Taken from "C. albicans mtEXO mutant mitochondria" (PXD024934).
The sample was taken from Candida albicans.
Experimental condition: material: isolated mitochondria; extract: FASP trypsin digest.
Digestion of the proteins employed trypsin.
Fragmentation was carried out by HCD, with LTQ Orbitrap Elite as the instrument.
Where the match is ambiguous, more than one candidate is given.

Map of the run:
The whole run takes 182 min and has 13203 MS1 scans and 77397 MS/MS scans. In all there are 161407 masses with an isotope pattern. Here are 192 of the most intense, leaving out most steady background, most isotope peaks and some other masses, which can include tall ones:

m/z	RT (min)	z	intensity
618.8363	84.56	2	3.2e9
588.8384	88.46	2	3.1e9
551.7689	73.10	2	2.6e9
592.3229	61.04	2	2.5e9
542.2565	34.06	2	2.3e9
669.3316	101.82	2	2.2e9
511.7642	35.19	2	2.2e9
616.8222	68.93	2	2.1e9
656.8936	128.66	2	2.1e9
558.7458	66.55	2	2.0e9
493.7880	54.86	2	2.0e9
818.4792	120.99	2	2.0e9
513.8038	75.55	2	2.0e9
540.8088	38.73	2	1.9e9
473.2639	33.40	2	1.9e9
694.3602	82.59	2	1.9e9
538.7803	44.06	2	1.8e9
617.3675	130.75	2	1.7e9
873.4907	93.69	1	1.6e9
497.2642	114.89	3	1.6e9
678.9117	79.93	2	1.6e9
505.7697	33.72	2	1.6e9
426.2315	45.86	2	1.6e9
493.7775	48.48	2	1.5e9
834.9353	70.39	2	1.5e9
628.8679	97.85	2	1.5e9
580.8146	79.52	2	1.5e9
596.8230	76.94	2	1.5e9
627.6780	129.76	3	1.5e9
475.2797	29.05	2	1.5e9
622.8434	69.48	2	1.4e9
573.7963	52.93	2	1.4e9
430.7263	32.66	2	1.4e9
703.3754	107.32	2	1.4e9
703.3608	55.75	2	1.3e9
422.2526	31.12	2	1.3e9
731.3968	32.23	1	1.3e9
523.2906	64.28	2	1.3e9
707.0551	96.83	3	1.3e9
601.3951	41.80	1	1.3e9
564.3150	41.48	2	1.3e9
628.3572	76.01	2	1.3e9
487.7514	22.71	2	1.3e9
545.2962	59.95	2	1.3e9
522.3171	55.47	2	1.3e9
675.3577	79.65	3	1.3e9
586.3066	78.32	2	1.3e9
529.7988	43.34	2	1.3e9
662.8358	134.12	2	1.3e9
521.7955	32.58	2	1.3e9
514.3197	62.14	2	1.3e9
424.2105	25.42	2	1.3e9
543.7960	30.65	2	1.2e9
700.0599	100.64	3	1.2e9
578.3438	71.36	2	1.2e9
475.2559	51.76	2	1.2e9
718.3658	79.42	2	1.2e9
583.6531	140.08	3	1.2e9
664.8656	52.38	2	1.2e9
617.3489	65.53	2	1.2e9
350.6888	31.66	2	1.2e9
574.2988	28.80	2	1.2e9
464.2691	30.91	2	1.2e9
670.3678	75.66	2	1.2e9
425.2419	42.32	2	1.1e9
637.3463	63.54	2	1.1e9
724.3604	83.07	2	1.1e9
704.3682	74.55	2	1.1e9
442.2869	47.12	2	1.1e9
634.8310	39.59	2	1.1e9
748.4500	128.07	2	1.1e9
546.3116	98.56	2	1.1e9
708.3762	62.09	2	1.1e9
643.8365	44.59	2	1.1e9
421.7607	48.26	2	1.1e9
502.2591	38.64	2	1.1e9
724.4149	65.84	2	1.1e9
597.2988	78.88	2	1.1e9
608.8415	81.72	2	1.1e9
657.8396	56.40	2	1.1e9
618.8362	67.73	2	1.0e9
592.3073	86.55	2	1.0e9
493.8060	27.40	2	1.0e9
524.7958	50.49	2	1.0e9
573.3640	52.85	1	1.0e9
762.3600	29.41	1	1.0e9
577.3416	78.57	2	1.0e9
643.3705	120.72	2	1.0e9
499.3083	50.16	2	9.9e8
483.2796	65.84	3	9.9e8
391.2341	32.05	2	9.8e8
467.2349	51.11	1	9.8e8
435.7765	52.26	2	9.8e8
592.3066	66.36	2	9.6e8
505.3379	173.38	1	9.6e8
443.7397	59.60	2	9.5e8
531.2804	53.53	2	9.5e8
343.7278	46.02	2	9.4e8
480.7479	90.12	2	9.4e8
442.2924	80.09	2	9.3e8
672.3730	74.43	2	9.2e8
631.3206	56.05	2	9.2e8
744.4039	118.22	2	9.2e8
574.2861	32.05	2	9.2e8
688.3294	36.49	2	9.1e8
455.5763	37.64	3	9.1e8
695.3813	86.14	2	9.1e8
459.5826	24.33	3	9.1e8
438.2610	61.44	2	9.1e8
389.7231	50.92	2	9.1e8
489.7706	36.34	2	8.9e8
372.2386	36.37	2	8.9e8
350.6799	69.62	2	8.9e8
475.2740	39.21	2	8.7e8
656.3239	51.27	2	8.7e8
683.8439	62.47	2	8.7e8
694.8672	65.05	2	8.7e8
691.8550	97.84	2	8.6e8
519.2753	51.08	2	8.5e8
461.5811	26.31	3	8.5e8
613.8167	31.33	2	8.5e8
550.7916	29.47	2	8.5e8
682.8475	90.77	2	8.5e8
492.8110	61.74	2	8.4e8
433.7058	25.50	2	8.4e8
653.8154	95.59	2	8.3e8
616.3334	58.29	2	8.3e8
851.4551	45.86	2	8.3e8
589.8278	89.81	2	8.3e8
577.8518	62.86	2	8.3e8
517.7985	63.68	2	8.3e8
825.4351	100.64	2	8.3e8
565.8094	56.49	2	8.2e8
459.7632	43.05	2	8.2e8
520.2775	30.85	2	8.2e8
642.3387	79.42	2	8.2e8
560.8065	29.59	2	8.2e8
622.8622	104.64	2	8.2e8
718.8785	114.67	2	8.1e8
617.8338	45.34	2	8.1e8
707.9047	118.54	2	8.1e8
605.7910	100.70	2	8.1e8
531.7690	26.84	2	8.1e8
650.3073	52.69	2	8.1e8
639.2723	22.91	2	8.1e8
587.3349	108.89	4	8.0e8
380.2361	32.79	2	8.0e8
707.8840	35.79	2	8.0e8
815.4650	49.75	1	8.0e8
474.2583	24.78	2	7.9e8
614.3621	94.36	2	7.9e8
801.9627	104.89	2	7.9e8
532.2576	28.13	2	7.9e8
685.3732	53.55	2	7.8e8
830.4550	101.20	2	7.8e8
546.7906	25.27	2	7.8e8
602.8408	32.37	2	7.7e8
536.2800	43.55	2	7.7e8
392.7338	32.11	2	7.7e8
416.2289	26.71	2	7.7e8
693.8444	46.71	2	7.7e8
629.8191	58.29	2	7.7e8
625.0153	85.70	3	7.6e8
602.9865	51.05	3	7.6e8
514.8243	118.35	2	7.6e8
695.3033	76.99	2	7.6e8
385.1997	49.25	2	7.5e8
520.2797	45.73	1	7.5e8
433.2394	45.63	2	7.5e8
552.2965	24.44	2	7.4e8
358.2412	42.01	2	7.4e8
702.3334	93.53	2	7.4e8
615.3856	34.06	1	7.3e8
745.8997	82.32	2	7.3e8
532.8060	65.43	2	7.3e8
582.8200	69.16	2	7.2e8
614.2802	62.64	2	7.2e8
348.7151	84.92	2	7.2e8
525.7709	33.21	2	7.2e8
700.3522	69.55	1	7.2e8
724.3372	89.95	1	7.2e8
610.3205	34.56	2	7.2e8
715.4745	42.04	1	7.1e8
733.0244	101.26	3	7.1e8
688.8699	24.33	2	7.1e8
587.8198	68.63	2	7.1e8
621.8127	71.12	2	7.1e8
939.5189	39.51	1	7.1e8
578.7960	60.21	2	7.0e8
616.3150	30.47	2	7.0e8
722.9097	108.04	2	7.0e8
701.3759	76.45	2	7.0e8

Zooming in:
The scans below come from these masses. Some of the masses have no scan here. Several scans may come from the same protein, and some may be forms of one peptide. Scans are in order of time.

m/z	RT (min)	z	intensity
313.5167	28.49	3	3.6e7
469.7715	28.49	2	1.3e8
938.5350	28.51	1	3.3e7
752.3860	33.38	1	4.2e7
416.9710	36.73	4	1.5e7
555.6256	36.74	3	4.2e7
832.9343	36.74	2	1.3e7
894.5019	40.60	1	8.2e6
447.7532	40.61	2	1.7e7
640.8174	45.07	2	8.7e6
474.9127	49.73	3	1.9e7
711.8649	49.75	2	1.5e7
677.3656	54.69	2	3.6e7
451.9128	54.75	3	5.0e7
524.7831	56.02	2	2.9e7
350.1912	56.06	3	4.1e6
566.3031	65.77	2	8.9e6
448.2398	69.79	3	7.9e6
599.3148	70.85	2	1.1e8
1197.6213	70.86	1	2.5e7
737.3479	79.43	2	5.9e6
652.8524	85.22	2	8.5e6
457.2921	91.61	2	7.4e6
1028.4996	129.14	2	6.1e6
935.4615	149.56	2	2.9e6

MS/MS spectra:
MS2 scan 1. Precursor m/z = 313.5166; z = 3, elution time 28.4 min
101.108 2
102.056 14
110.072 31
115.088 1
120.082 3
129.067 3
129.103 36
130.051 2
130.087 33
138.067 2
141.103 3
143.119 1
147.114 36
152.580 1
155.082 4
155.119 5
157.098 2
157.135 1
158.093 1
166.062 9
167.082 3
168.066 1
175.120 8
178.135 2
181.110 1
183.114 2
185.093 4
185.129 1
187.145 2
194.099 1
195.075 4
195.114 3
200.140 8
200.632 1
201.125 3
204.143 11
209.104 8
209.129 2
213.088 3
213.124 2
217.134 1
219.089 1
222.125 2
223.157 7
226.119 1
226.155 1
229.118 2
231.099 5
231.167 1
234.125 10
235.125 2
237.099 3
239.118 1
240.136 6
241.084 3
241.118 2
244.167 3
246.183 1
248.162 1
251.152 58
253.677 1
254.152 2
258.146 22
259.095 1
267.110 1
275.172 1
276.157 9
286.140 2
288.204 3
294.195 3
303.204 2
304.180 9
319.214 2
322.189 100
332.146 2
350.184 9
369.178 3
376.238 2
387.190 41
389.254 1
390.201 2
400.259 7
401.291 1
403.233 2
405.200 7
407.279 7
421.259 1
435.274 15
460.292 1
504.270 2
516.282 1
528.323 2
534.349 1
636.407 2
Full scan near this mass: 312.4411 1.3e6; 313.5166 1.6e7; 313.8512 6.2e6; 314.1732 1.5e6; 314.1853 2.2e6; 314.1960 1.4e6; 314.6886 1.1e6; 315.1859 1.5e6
Assignments: {"147.114": "y1", "276.157": "y2", "405.200": "y3", "504.270": "y4", "251.152": "b2", "322.189": "b3", "435.274": "b4", "129.103": "y1-18", "130.087": "y1-17", "258.146": "y2-18", "387.190": "y3-18", "194.099": "y3-18^2", "304.180": "b3-18", "223.157": "a2", "294.195": "a3", "407.279": "a4", "157.135": "internal-AL-28", "181.110": "internal-HA-28", "185.129": "internal-AL", "201.125": "internal-VE-28", "209.104": "internal-HA", "229.118": "internal-VE", "231.099": "internal-EE-28", "241.084": "internal-EE-18", "259.095": "internal-EE", "421.259": "internal-HALV", "101.108": "K immonium", "102.056": "E immonium", "110.072": "H immonium"}
Top hit: LHALVEEK
How sure: very high, 99%
From: ATP-dependent RNA helicase SUB2 (SUB2, A0A1D8PKZ3)

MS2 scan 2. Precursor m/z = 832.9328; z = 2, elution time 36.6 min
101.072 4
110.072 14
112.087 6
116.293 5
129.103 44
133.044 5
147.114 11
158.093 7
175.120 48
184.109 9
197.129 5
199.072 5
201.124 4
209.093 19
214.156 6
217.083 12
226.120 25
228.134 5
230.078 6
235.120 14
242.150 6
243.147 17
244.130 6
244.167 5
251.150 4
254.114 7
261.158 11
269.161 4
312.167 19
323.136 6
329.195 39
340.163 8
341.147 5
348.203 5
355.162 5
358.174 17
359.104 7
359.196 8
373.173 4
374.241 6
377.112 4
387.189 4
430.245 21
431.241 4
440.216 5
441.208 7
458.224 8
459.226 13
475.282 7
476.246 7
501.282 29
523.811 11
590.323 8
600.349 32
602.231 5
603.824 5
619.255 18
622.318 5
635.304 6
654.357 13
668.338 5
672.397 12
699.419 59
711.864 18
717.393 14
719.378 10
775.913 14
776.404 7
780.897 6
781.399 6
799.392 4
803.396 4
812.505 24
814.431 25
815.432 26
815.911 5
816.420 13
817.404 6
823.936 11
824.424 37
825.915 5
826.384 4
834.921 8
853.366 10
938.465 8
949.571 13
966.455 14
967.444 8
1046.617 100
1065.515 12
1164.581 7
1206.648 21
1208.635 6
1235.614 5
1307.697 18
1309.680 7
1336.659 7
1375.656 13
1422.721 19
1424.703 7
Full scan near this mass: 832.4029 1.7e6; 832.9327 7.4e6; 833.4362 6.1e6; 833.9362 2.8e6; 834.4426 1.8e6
Assignments: {"175.120": "y1", "329.195": "y3", "430.245": "y4", "501.282": "y5", "600.349": "y6", "699.419": "y7", "812.505": "y8", "949.571": "y9", "475.282": "y9^2", "1046.617": "y10", "523.811": "y10^2", "1206.648": "y11", "603.824": "y11^2", "1307.697": "y12", "654.357": "y12^2", "1422.721": "y13", "711.864": "y13^2", "775.913": "y14^2", "243.147": "b2", "358.174": "b3", "459.226": "b4", "619.255": "b5", "853.366": "b7", "966.455": "b8", "1065.515": "b9", "1164.581": "b10", "1235.614": "b11", "1336.659": "b12", "158.093": "y1-17", "312.167": "y3-17", "226.120": "b2-17", "340.163": "b3-18", "341.147": "b3-17", "441.208": "b4-18", "602.231": "b5-17", "823.936": "p-18^2", "824.424": "p-17^2", "199.072": "internal-DT-18", "217.083": "internal-DT", "235.120": "internal-PH", "244.130": "internal-KD", "251.150": "internal-HI", "348.203": "internal-PHI", "359.104": "internal-DTC(cam)-18", "377.112": "internal-DTC(cam)", "110.072": "H immonium", "112.087": "R-17 immonium", "133.044": "C(cam) immonium"}
Top hit: NKDTC(cam)PHIVVATPGR
How sure: very high, 99%
From: ATP-dependent RNA helicase SUB2 (SUB2, A0A1D8PKZ3)

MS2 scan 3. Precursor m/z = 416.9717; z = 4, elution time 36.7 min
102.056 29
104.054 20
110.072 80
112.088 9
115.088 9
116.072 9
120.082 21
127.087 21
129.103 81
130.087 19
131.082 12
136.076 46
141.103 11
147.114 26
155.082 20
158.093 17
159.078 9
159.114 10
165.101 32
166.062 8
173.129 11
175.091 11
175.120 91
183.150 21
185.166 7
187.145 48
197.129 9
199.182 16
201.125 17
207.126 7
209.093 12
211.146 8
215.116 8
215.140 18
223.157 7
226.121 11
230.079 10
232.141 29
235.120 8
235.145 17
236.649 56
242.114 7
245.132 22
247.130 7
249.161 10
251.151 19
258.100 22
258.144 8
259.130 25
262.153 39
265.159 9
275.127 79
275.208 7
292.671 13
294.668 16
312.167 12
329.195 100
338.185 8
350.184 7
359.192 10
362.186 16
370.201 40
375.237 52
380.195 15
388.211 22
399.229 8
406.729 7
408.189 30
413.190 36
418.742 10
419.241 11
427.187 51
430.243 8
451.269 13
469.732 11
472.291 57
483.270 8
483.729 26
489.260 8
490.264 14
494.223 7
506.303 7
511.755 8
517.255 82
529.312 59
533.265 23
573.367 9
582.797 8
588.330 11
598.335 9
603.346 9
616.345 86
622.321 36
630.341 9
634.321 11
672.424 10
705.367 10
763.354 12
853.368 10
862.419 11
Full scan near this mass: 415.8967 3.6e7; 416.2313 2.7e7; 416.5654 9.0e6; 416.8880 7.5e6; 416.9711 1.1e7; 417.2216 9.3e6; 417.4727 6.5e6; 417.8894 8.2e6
The same neutral mass as scan 2, in a different charge state and at about the same time. The peaks in common include that scan's b7, y1, y3 and y4.
Assignments: {"175.120": "y1", "232.141": "y2", "329.195": "y3", "165.101": "y3^2", "430.243": "y4", "853.368": "b7", "427.187": "b7^2", "483.729": "b8^2", "533.265": "b9^2", "582.797": "b10^2", "158.093": "y1-17", "215.116": "y2-17", "312.167": "y3-17", "483.270": "y5-18", "226.121": "b2-17", "110.072": "H immonium", "112.088": "R-17 immonium"}
Top hit: NKDTC(cam)PHIVVATPGR
How sure: very high, 98%
From: ATP-dependent RNA helicase SUB2 (SUB2, A0A1D8PKZ3)
Probably co-isolated: HHLEISGPISR (3+), giving y2 262.153, b2 275.127, y3 375.237, b3 388.211, y4 472.291, b4 517.255, y5 529.312, y6 616.345, b5 630.341

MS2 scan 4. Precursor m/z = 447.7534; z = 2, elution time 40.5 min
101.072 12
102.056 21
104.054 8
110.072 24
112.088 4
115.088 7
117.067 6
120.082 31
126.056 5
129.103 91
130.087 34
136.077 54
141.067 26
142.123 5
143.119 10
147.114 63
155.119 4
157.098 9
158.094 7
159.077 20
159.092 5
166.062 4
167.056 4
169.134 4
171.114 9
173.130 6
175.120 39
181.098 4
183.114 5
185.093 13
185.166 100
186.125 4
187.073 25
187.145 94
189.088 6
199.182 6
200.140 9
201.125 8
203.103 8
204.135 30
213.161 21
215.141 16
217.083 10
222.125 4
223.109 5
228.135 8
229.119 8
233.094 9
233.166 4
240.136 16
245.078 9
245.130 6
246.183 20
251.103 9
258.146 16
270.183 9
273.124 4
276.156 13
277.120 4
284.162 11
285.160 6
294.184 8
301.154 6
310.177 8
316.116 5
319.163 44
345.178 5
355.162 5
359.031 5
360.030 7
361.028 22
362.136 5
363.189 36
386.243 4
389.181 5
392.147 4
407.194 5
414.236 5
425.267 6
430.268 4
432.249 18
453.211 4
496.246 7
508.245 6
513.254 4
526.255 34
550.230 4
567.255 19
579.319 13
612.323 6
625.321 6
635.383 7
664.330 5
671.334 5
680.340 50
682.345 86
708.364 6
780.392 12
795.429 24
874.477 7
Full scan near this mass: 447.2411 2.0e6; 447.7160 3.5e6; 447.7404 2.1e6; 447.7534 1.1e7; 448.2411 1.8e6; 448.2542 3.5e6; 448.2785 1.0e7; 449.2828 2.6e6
Assignments: {"147.114": "y1", "276.156": "y2", "363.189": "y3", "526.255": "y4", "625.321": "y5", "682.345": "y6", "795.429": "y7", "213.161": "b2", "270.183": "b3", "129.103": "y1-18", "130.087": "y1-17", "258.146": "y2-18", "345.178": "y3-18", "508.245": "y4-18", "664.330": "y6-18", "185.166": "a2", "407.194": "internal-GVYS", "102.056": "E immonium", "136.077": "Y immonium"}
Top hit: VLGVYSEK
How sure: very high, 99%
From: Anthranilate phosphoribosyltransferase (TRP4, A0A1D8PMR2)

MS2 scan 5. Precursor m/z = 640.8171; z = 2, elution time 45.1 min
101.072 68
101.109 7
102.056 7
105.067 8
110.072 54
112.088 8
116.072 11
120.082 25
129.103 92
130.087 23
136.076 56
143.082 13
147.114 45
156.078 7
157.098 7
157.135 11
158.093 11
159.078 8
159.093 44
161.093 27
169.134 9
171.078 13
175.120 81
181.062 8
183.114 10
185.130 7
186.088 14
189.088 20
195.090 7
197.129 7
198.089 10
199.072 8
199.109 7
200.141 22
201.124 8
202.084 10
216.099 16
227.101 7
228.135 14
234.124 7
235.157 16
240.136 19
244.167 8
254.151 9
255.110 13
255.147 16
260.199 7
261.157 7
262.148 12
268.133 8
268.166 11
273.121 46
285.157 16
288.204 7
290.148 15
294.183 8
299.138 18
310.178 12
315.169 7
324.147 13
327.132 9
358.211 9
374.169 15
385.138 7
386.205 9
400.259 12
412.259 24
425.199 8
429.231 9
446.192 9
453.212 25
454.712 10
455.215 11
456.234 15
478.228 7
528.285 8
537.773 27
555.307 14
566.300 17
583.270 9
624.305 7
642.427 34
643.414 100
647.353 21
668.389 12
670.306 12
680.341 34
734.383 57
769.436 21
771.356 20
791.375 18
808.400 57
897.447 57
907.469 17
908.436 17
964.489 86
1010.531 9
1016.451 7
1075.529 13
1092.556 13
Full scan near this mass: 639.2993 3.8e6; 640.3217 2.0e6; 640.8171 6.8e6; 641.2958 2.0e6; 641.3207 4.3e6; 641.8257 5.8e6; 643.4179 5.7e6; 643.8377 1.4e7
Assignments: {"175.120": "y1", "290.148": "y2", "453.212": "y3", "566.300": "y4", "680.341": "y5", "808.400": "y6", "907.469": "y7", "964.489": "y8", "1092.556": "y9", "189.088": "b2", "374.169": "b4", "158.093": "y1-17", "273.121": "y2-17", "791.375": "y6-17", "1075.529": "y9-17", "537.773": "y9-18^2", "171.078": "b2-18", "299.138": "b3-18", "161.093": "a2", "285.157": "internal-QGV", "101.072": "Q immonium", "112.088": "R-17 immonium", "136.076": "Y immonium"}
Top hit: TSQGVQNLYDR
How sure: very high, 99%
From: Methylenetetrahydrofolate reductase (NAD(P)H) (MET13, Q5AEI0)

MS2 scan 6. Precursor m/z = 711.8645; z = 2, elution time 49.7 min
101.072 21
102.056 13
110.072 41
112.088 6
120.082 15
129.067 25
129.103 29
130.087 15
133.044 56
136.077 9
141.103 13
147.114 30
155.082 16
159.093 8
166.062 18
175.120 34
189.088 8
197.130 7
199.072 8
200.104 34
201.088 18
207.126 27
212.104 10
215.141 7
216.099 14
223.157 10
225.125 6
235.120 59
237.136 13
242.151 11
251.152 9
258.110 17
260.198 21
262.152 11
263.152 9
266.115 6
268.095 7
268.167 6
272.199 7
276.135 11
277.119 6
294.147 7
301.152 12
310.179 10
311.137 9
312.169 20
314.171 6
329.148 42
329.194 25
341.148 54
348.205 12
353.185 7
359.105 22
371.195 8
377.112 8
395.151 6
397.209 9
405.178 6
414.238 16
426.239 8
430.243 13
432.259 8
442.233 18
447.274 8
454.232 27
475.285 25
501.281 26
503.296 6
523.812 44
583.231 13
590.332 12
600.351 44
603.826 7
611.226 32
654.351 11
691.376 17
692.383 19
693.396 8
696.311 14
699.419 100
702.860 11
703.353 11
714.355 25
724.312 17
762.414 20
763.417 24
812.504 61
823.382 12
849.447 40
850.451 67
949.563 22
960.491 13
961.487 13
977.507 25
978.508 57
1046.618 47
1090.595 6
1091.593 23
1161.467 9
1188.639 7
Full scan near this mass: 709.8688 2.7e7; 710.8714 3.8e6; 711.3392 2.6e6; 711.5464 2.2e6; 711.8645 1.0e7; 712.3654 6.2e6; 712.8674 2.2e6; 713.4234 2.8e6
Relative to scan 2, this peptide measures about 242.14 Da lighter. The peaks in common include that scan's y7, y8, y9, y9^2, y10, y10^2, y11^2 and y12^2. Moved by the same mass: that scan's b5 to 377.112 (b3 here), b7 to 611.226 (b5 here), b8 to 724.312 (b6 here), b9 to 823.382 (b7 here).
Assignments: {"175.120": "y1", "329.194": "y3", "430.243": "y4", "501.281": "y5", "600.351": "y6", "699.419": "y7", "812.504": "y8", "949.563": "y9", "475.285": "y9^2", "1046.618": "y10", "523.812": "y10^2", "603.826": "y11^2", "654.351": "y12^2", "377.112": "b3", "611.226": "b5", "724.312": "b6", "823.382": "b7", "312.169": "y3-17", "1188.639": "y11-18", "199.072": "b2-18", "359.105": "b3-18", "189.088": "a2", "583.231": "a5", "702.860": "p-18^2", "703.353": "p-17^2", "348.205": "internal-PHI", "395.151": "internal-C(cam)PH", "447.274": "internal-PHIV", "110.072": "H immonium", "112.088": "R-17 immonium", "133.044": "C(cam) immonium"}
Top hit: DTC(cam)PHIVVATPGR
How sure: very high, 99%
From: ATP-dependent RNA helicase SUB2 (SUB2, A0A1D8PKZ3)

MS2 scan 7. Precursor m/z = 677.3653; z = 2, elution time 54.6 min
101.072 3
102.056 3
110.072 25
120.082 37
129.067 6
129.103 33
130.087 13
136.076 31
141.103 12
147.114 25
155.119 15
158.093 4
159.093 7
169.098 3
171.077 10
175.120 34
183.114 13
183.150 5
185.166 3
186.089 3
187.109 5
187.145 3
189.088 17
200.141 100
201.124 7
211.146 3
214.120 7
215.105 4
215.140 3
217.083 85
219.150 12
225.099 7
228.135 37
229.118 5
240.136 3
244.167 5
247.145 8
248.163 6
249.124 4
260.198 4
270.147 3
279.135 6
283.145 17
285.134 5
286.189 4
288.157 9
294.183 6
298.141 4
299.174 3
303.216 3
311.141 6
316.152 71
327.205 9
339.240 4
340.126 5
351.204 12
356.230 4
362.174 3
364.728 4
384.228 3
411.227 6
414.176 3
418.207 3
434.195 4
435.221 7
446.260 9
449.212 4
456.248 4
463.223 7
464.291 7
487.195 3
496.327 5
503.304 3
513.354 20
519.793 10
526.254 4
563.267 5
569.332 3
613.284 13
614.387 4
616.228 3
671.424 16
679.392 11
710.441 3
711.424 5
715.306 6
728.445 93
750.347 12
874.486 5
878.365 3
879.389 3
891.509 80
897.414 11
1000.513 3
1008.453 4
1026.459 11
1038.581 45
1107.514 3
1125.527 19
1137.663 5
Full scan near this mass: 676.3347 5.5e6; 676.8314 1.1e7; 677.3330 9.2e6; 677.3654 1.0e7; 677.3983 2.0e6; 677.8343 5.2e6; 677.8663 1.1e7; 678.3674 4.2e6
Assignments: {"175.120": "y1", "303.216": "y2", "513.354": "y4", "671.424": "y6", "728.445": "y7", "364.728": "y7^2", "891.509": "y8", "446.260": "y8^2", "1038.581": "y9", "519.793": "y9^2", "569.332": "y10^2", "217.083": "b2", "316.152": "b3", "463.223": "b4", "158.093": "y1-17", "286.189": "y2-17", "496.327": "y4-17", "710.441": "y7-18", "711.424": "y7-17", "874.486": "y8-17", "298.141": "b3-18", "189.088": "a2", "288.157": "a3", "183.150": "internal-PI-28", "187.109": "internal-DV-28", "211.146": "internal-PI", "215.105": "internal-DV", "219.150": "internal-VF-28", "247.145": "internal-VF", "283.145": "internal-FY-28", "311.141": "internal-FY", "339.240": "internal-PIK", "362.174": "internal-DVF", "120.082": "F immonium", "136.076": "Y immonium"}
Top hit: TDVFYGGTPIKR
How sure: very high, 99%
From: ATP-dependent RNA helicase SUB2 (SUB2, A0A1D8PKZ3)

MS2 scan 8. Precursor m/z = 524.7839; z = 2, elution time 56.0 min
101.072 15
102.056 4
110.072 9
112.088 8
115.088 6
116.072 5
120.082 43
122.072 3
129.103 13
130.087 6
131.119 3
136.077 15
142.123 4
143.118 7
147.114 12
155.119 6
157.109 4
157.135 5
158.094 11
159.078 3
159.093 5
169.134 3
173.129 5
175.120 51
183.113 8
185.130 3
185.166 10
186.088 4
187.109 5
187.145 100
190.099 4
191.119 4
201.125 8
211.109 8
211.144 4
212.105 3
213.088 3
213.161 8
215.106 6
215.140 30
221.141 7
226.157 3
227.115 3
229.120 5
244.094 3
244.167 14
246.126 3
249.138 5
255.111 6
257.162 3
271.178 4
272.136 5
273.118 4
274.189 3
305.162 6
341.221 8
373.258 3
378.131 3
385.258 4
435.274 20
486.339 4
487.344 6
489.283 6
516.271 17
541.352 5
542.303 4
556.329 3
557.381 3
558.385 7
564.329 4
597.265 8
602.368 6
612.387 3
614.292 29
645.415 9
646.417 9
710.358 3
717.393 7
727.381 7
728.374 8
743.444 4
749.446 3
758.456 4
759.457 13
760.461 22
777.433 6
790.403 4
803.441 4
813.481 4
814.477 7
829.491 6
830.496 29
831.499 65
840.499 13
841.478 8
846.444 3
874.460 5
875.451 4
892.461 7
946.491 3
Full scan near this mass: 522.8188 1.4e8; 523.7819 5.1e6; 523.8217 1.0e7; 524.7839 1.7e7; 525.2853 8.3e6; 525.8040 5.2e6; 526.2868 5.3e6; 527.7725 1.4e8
Assignments: {"175.120": "y1", "435.274": "y3", "777.433": "y6", "892.461": "y7", "272.136": "b2", "614.292": "b5", "727.381": "b6", "874.460": "b7", "157.109": "y1-18", "158.094": "y1-17", "305.162": "y2-17", "255.111": "b2-17", "597.265": "b5-17", "710.358": "b6-17", "516.271": "p-17^2", "101.072": "Q immonium", "112.088": "R-17 immonium", "120.082": "F immonium"}
Top hit: RDVQDIFR
How sure: very high, 99%
From: ATP-dependent RNA helicase SUB2 (SUB2, A0A1D8PKZ3)

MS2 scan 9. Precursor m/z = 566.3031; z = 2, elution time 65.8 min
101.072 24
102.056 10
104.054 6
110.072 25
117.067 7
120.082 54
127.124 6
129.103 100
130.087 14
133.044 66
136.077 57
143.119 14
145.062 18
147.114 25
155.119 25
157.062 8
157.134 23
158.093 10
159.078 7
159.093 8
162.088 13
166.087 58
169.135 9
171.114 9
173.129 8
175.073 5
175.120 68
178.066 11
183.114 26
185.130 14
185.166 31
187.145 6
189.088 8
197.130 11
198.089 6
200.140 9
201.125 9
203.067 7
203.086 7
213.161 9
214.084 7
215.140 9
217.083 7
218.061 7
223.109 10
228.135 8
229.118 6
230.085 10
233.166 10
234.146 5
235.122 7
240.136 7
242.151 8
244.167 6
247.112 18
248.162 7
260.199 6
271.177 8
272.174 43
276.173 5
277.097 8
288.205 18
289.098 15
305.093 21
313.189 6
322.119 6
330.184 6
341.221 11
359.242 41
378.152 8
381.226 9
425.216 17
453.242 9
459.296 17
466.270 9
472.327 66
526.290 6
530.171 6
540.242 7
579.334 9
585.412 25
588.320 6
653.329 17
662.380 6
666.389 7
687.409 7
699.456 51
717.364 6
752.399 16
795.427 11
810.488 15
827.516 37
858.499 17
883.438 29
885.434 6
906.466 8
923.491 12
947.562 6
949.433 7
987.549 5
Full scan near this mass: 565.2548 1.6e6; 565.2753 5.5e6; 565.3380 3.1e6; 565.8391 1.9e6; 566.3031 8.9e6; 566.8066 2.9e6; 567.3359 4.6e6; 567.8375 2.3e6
Assignments: {"175.120": "y1", "288.205": "y2", "359.242": "y3", "472.327": "y4", "585.412": "y5", "699.456": "y6", "827.516": "y7", "987.549": "y8", "145.062": "b2", "305.093": "b3", "158.093": "y1-17", "271.177": "y2-17", "810.488": "y7-17", "530.171": "b5-17", "117.067": "a2", "277.097": "a3", "341.221": "internal-NIL", "101.072": "Q immonium", "133.044": "C(cam) immonium"}
Top hit: SGC(cam)QNILALR
How sure: very high, 99%
From: Methylenetetrahydrofolate reductase (NAD(P)H) (MET13, Q5AEI0)
Probably co-isolated: VM(ox)MVLDSYR (2+), giving b2 247.112, b3 378.152, y3 425.216, y4 540.242, y5 653.329, y6 752.399, y7 883.438

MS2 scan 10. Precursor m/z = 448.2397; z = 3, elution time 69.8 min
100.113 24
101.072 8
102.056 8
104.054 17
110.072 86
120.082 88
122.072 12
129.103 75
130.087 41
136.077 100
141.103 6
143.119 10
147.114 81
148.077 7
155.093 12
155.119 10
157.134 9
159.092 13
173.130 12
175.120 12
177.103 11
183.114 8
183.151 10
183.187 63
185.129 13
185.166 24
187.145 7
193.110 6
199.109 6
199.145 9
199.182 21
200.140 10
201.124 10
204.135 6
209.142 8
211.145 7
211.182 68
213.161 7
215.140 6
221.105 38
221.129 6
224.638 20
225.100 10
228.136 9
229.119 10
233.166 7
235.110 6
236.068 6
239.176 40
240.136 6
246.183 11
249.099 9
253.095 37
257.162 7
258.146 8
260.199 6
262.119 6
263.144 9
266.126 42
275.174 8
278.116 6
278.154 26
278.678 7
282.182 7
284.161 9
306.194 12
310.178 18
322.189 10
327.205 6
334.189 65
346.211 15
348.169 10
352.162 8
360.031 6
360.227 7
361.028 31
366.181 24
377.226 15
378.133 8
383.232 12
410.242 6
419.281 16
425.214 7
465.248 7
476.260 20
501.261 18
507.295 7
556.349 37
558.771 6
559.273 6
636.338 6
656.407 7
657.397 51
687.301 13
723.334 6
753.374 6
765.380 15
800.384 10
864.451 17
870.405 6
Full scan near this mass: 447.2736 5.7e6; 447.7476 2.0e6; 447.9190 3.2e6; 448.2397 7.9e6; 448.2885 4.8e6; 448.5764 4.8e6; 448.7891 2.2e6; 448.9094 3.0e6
Assignments: {"147.114": "y1", "246.183": "y2", "360.227": "y3", "507.295": "y4", "636.338": "y5", "765.380": "y6", "864.451": "y7", "501.261": "y8^2", "558.771": "y9^2", "240.136": "b4^2", "129.103": "y1-18", "130.087": "y1-17", "199.182": "a2", "352.162": "internal-DHV", "366.181": "internal-LDH", "465.248": "internal-LDHV", "102.056": "E immonium", "110.072": "H immonium", "120.082": "F immonium", "559.273": "y9^2 M+1"}
Top hit: LLDHVEEFNVK
How sure: very high, 99%
From: Methylenetetrahydrofolate reductase (NAD(P)H) (MET13, Q5AEI0)

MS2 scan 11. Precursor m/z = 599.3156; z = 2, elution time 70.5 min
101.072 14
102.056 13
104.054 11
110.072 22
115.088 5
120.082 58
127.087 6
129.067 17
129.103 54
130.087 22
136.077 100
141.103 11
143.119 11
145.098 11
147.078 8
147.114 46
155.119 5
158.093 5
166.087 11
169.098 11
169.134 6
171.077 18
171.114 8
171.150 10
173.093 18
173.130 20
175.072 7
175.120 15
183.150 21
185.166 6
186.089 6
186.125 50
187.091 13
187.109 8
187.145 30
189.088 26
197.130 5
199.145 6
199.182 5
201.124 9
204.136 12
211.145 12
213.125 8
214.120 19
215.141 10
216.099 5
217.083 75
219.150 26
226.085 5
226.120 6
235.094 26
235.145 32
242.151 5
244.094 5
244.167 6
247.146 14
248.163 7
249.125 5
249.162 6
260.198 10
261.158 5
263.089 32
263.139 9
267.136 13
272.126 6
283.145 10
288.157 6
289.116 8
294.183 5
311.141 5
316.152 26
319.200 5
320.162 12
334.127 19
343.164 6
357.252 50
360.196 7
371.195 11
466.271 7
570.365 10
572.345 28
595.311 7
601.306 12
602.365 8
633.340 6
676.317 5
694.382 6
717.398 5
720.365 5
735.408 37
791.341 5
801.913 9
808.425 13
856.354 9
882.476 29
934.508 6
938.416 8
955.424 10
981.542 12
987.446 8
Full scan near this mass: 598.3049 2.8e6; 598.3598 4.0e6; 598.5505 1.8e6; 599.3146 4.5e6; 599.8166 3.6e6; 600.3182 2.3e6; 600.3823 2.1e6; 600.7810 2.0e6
Against scan 7, this peptide measures about 156.10 Da lighter. The peaks in common include that scan's b2 and b3. Shifted by that mass: that scan's y2 to 147.114 (y1 here), y4 to 357.252 (y3 here), y7 to 572.345 (y6 here), y8 to 735.408 (y7 here), y9 to 882.476 (y8 here).
Assignments: {"147.114": "y1", "260.198": "y2", "357.252": "y3", "572.345": "y6", "735.408": "y7", "882.476": "y8", "981.542": "y9", "217.083": "b2", "316.152": "b3", "129.103": "y1-18", "130.087": "y1-17", "249.162": "y5-18^2", "717.398": "y7-18", "189.088": "a2", "288.157": "a3", "216.099": "internal-GGT", "120.082": "F immonium", "136.077": "Y immonium"}
Top hit: TDVFYGGTPIK
How sure: very high, 99%
From: ATP-dependent RNA helicase SUB2 (SUB2, A0A1D8PKZ3)

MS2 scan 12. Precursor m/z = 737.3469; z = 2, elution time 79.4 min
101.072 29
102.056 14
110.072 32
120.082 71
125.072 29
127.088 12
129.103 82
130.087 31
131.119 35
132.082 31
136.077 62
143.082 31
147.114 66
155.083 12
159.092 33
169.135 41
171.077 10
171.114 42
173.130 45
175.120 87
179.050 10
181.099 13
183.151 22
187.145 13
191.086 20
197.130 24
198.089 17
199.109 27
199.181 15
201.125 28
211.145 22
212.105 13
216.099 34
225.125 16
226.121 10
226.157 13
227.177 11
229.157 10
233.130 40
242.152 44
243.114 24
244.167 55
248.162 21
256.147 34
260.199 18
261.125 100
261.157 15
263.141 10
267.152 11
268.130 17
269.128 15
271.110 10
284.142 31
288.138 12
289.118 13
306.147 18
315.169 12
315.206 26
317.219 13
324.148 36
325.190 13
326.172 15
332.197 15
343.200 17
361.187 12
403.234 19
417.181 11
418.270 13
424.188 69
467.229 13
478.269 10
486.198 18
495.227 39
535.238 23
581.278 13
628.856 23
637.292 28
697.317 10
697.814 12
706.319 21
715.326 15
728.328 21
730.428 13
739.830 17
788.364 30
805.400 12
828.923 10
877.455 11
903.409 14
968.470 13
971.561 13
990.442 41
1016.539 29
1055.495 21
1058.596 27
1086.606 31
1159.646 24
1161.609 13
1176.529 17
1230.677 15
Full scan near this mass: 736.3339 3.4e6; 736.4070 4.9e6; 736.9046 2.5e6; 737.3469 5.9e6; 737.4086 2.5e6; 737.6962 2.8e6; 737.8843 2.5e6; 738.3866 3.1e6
Assignments: {"147.114": "y1", "248.162": "y2", "535.238": "y5", "903.409": "y9", "990.442": "y10", "1176.529": "y11", "637.292": "y12^2", "201.125": "b2", "129.103": "y1-18", "130.087": "y1-17", "173.130": "a2", "159.092": "W immonium"}
Top hit: SLPWSDGPVGDDTK
How sure: very high, 99%
From: Methylenetetrahydrofolate reductase (NAD(P)H) (MET13, Q5AEI0)

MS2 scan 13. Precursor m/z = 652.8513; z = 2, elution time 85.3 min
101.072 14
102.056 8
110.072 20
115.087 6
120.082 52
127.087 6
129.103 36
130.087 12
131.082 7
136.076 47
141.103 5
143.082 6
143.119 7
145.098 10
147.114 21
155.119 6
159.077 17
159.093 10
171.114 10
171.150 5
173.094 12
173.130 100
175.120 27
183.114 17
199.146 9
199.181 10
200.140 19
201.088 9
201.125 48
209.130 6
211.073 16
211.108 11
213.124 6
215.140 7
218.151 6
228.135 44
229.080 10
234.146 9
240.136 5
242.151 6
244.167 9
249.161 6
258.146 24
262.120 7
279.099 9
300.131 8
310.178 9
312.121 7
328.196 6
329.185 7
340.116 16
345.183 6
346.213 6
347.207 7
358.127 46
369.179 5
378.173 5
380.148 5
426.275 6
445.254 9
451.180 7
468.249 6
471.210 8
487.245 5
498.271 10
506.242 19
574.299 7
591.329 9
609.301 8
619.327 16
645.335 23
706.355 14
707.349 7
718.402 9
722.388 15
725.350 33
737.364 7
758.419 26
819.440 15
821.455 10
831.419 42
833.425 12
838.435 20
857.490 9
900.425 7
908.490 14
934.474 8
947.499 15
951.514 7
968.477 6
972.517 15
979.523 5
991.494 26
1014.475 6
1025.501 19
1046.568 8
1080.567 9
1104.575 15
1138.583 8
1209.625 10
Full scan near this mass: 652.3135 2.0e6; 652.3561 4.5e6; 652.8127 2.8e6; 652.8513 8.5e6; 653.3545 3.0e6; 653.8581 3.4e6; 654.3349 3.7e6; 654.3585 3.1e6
Assignments: {"147.114": "y1", "218.151": "y2", "346.213": "y3", "506.242": "y4", "619.327": "y5", "718.402": "y6", "833.425": "y7", "934.474": "y8", "991.494": "y9", "1104.575": "y10", "201.125": "b2", "129.103": "y1-18", "130.087": "y1-17", "200.140": "y2-18", "329.185": "y3-17", "487.245": "y9-18^2", "183.114": "b2-18", "173.130": "a2", "101.072": "Q immonium"}
Top hit: SILGTDVLC(cam)QAK
How sure: very high, 99%
From: ATP-dependent RNA helicase SUB2 (SUB2, A0A1D8PKZ3)

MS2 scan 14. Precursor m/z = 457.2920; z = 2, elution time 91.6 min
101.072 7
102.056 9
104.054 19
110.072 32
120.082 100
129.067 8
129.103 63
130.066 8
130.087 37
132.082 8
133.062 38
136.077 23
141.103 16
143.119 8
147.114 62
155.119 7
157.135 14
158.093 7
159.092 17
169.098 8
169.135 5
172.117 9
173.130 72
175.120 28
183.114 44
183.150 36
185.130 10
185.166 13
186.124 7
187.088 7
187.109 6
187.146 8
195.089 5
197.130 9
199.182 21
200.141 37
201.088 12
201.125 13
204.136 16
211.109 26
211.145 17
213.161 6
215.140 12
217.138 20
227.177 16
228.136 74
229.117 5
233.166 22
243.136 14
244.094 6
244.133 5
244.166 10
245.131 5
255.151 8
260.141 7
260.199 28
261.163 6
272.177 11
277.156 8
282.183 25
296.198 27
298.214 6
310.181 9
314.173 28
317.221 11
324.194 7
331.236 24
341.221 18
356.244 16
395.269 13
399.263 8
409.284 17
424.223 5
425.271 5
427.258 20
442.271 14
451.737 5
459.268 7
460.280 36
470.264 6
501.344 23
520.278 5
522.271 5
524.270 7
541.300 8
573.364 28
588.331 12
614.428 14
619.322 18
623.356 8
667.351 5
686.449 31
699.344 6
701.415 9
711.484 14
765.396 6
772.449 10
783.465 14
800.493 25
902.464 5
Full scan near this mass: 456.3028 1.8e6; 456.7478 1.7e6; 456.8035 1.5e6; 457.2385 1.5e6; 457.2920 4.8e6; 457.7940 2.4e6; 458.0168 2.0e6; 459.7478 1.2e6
Assignments: {"147.114": "y1", "260.199": "y2", "331.236": "y3", "460.280": "y4", "573.364": "y5", "686.449": "y6", "800.493": "y7", "228.136": "b2", "341.221": "b3", "129.103": "y1-18", "130.087": "y1-17", "442.271": "y4-18", "783.465": "y7-17", "211.109": "b2-17", "324.194": "b3-17", "200.141": "a2", "314.173": "internal-IEA", "427.258": "internal-LIEA", "470.264": "internal-NLIE", "102.056": "E immonium"}
Top hit: LNLIEAIK
How sure: very high, 99%
From: Methylenetetrahydrofolate reductase (NAD(P)H) (MET13, Q5AEI0)

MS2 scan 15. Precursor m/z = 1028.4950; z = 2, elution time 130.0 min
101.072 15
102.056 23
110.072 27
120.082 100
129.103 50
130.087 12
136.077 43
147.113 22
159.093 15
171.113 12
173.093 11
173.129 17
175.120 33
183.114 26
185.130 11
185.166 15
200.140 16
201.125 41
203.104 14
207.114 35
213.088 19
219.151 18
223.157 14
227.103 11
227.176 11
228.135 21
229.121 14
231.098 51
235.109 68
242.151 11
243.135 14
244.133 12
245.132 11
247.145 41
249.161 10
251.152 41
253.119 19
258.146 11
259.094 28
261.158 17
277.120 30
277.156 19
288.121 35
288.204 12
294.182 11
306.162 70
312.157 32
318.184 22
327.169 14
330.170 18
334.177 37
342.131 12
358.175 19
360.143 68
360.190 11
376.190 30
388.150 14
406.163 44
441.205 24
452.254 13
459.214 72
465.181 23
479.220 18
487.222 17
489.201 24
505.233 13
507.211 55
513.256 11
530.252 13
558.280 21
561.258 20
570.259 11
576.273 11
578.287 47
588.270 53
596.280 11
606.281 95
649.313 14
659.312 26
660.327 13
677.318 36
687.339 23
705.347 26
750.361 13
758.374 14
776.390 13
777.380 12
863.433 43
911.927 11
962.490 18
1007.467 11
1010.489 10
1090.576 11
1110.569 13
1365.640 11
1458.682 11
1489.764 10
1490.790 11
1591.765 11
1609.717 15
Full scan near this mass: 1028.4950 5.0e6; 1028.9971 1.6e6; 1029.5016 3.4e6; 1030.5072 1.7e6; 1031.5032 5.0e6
Assignments: {"175.120": "y1", "306.162": "y2", "863.433": "y7", "962.490": "y8", "1090.576": "y9", "1365.640": "y11", "1609.717": "y13", "235.109": "b2", "334.177": "b3", "588.270": "b10-18^2", "207.114": "a2", "312.157": "internal-LES-18", "330.170": "internal-LES", "102.056": "E immonium", "120.082": "F immonium"}
Top hit: SFVIDEC(cam)DKVLESIDMR
How sure: very high, 99%
From: ATP-dependent RNA helicase SUB2 (SUB2, A0A1D8PKZ3)

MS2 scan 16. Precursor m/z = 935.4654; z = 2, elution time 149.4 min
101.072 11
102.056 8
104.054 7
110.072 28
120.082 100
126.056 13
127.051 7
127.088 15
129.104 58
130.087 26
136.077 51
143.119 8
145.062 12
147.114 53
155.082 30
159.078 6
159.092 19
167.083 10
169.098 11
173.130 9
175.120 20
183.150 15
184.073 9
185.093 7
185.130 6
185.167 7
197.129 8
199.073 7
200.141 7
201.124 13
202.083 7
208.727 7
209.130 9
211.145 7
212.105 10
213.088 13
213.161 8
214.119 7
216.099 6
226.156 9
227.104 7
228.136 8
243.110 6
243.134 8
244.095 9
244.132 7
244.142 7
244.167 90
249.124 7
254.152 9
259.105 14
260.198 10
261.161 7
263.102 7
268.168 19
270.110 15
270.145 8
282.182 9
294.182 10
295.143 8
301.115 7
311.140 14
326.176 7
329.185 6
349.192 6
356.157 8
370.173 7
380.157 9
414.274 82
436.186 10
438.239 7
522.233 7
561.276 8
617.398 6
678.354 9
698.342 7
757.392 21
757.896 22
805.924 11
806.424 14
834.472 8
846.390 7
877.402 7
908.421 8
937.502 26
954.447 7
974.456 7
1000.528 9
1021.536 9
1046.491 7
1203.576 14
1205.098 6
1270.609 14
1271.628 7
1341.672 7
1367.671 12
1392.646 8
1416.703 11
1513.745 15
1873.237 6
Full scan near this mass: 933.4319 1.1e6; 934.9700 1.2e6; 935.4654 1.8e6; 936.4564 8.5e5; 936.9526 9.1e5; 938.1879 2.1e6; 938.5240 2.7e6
Assignments: {"147.114": "y1", "244.167": "y2", "1000.528": "y8", "1416.703": "y12", "757.392": "y13^2", "805.924": "y14^2", "145.062": "b2", "259.105": "b3", "356.157": "b4", "129.104": "y1-18", "130.087": "y1-17", "226.156": "y2-18", "127.051": "b2-18", "436.186": "b5-17", "270.145": "internal-PAT", "102.056": "E immonium", "120.082": "F immonium", "757.896": "y13^2 M+1", "806.424": "y14^2 M+1"}
Top hit: GSNPPPATFSFEFFVPK with an M+1 precursor
How sure: moderate, 65%
Alternatives: something else - very low, 35%
From: Methylenetetrahydrofolate reductase (NAD(P)H) (MET13, Q5AEI0), if the peptide is right

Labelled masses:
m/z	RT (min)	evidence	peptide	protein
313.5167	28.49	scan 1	LHALVEEK	SUB2
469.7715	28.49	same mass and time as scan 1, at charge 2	LHALVEEK	SUB2
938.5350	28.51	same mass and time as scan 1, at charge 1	LHALVEEK	SUB2
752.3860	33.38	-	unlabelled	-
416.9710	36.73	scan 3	NKDTC(cam)PHIVVATPGR	SUB2
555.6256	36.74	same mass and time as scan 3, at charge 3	NKDTC(cam)PHIVVATPGR	SUB2
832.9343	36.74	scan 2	NKDTC(cam)PHIVVATPGR	SUB2
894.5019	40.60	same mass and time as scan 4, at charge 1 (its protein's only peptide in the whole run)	VLGVYSEK	TRP4 (rests on one peptide)
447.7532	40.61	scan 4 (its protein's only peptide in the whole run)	VLGVYSEK	TRP4 (rests on one peptide)
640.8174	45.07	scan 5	TSQGVQNLYDR	MET13
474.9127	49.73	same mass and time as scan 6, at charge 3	DTC(cam)PHIVVATPGR	SUB2
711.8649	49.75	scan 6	DTC(cam)PHIVVATPGR	SUB2
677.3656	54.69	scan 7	TDVFYGGTPIKR	SUB2
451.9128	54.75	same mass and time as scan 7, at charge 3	TDVFYGGTPIKR	SUB2
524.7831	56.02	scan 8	RDVQDIFR	SUB2
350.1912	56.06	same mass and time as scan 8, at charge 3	RDVQDIFR	SUB2
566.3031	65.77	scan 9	SGC(cam)QNILALR	MET13
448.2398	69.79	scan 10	LLDHVEEFNVK	MET13
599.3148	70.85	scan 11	TDVFYGGTPIK	SUB2
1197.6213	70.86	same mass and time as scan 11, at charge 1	TDVFYGGTPIK	SUB2
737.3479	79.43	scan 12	SLPWSDGPVGDDTK	MET13
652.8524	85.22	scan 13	SILGTDVLC(cam)QAK	SUB2
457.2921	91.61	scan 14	LNLIEAIK	MET13
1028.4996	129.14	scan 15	SFVIDEC(cam)DKVLESIDMR	SUB2
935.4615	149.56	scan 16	GSNPPPATFSFEFFVPK with an M+1 precursor (uncertain)	MET13, if the peptide is right

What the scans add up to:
- Scans 1, 2, 3, 6, 7, 8, 11, 13 and 15: 8 peptides of ATP-dependent RNA helicase SUB2 (SUB2, A0A1D8PKZ3). These scans cover residues 83-94, 149-160, 167-189 and 198-222 of its 433 residues.
- Scans 5, 9, 10, 12 and 14: 5 peptides of Methylenetetrahydrofolate reductase (NAD(P)H) (MET13, Q5AEI0). These scans cover residues 30-40, 105-114, 292-299, 404-417 and 477-487 of its 614 residues. Scan 16 may belong here too.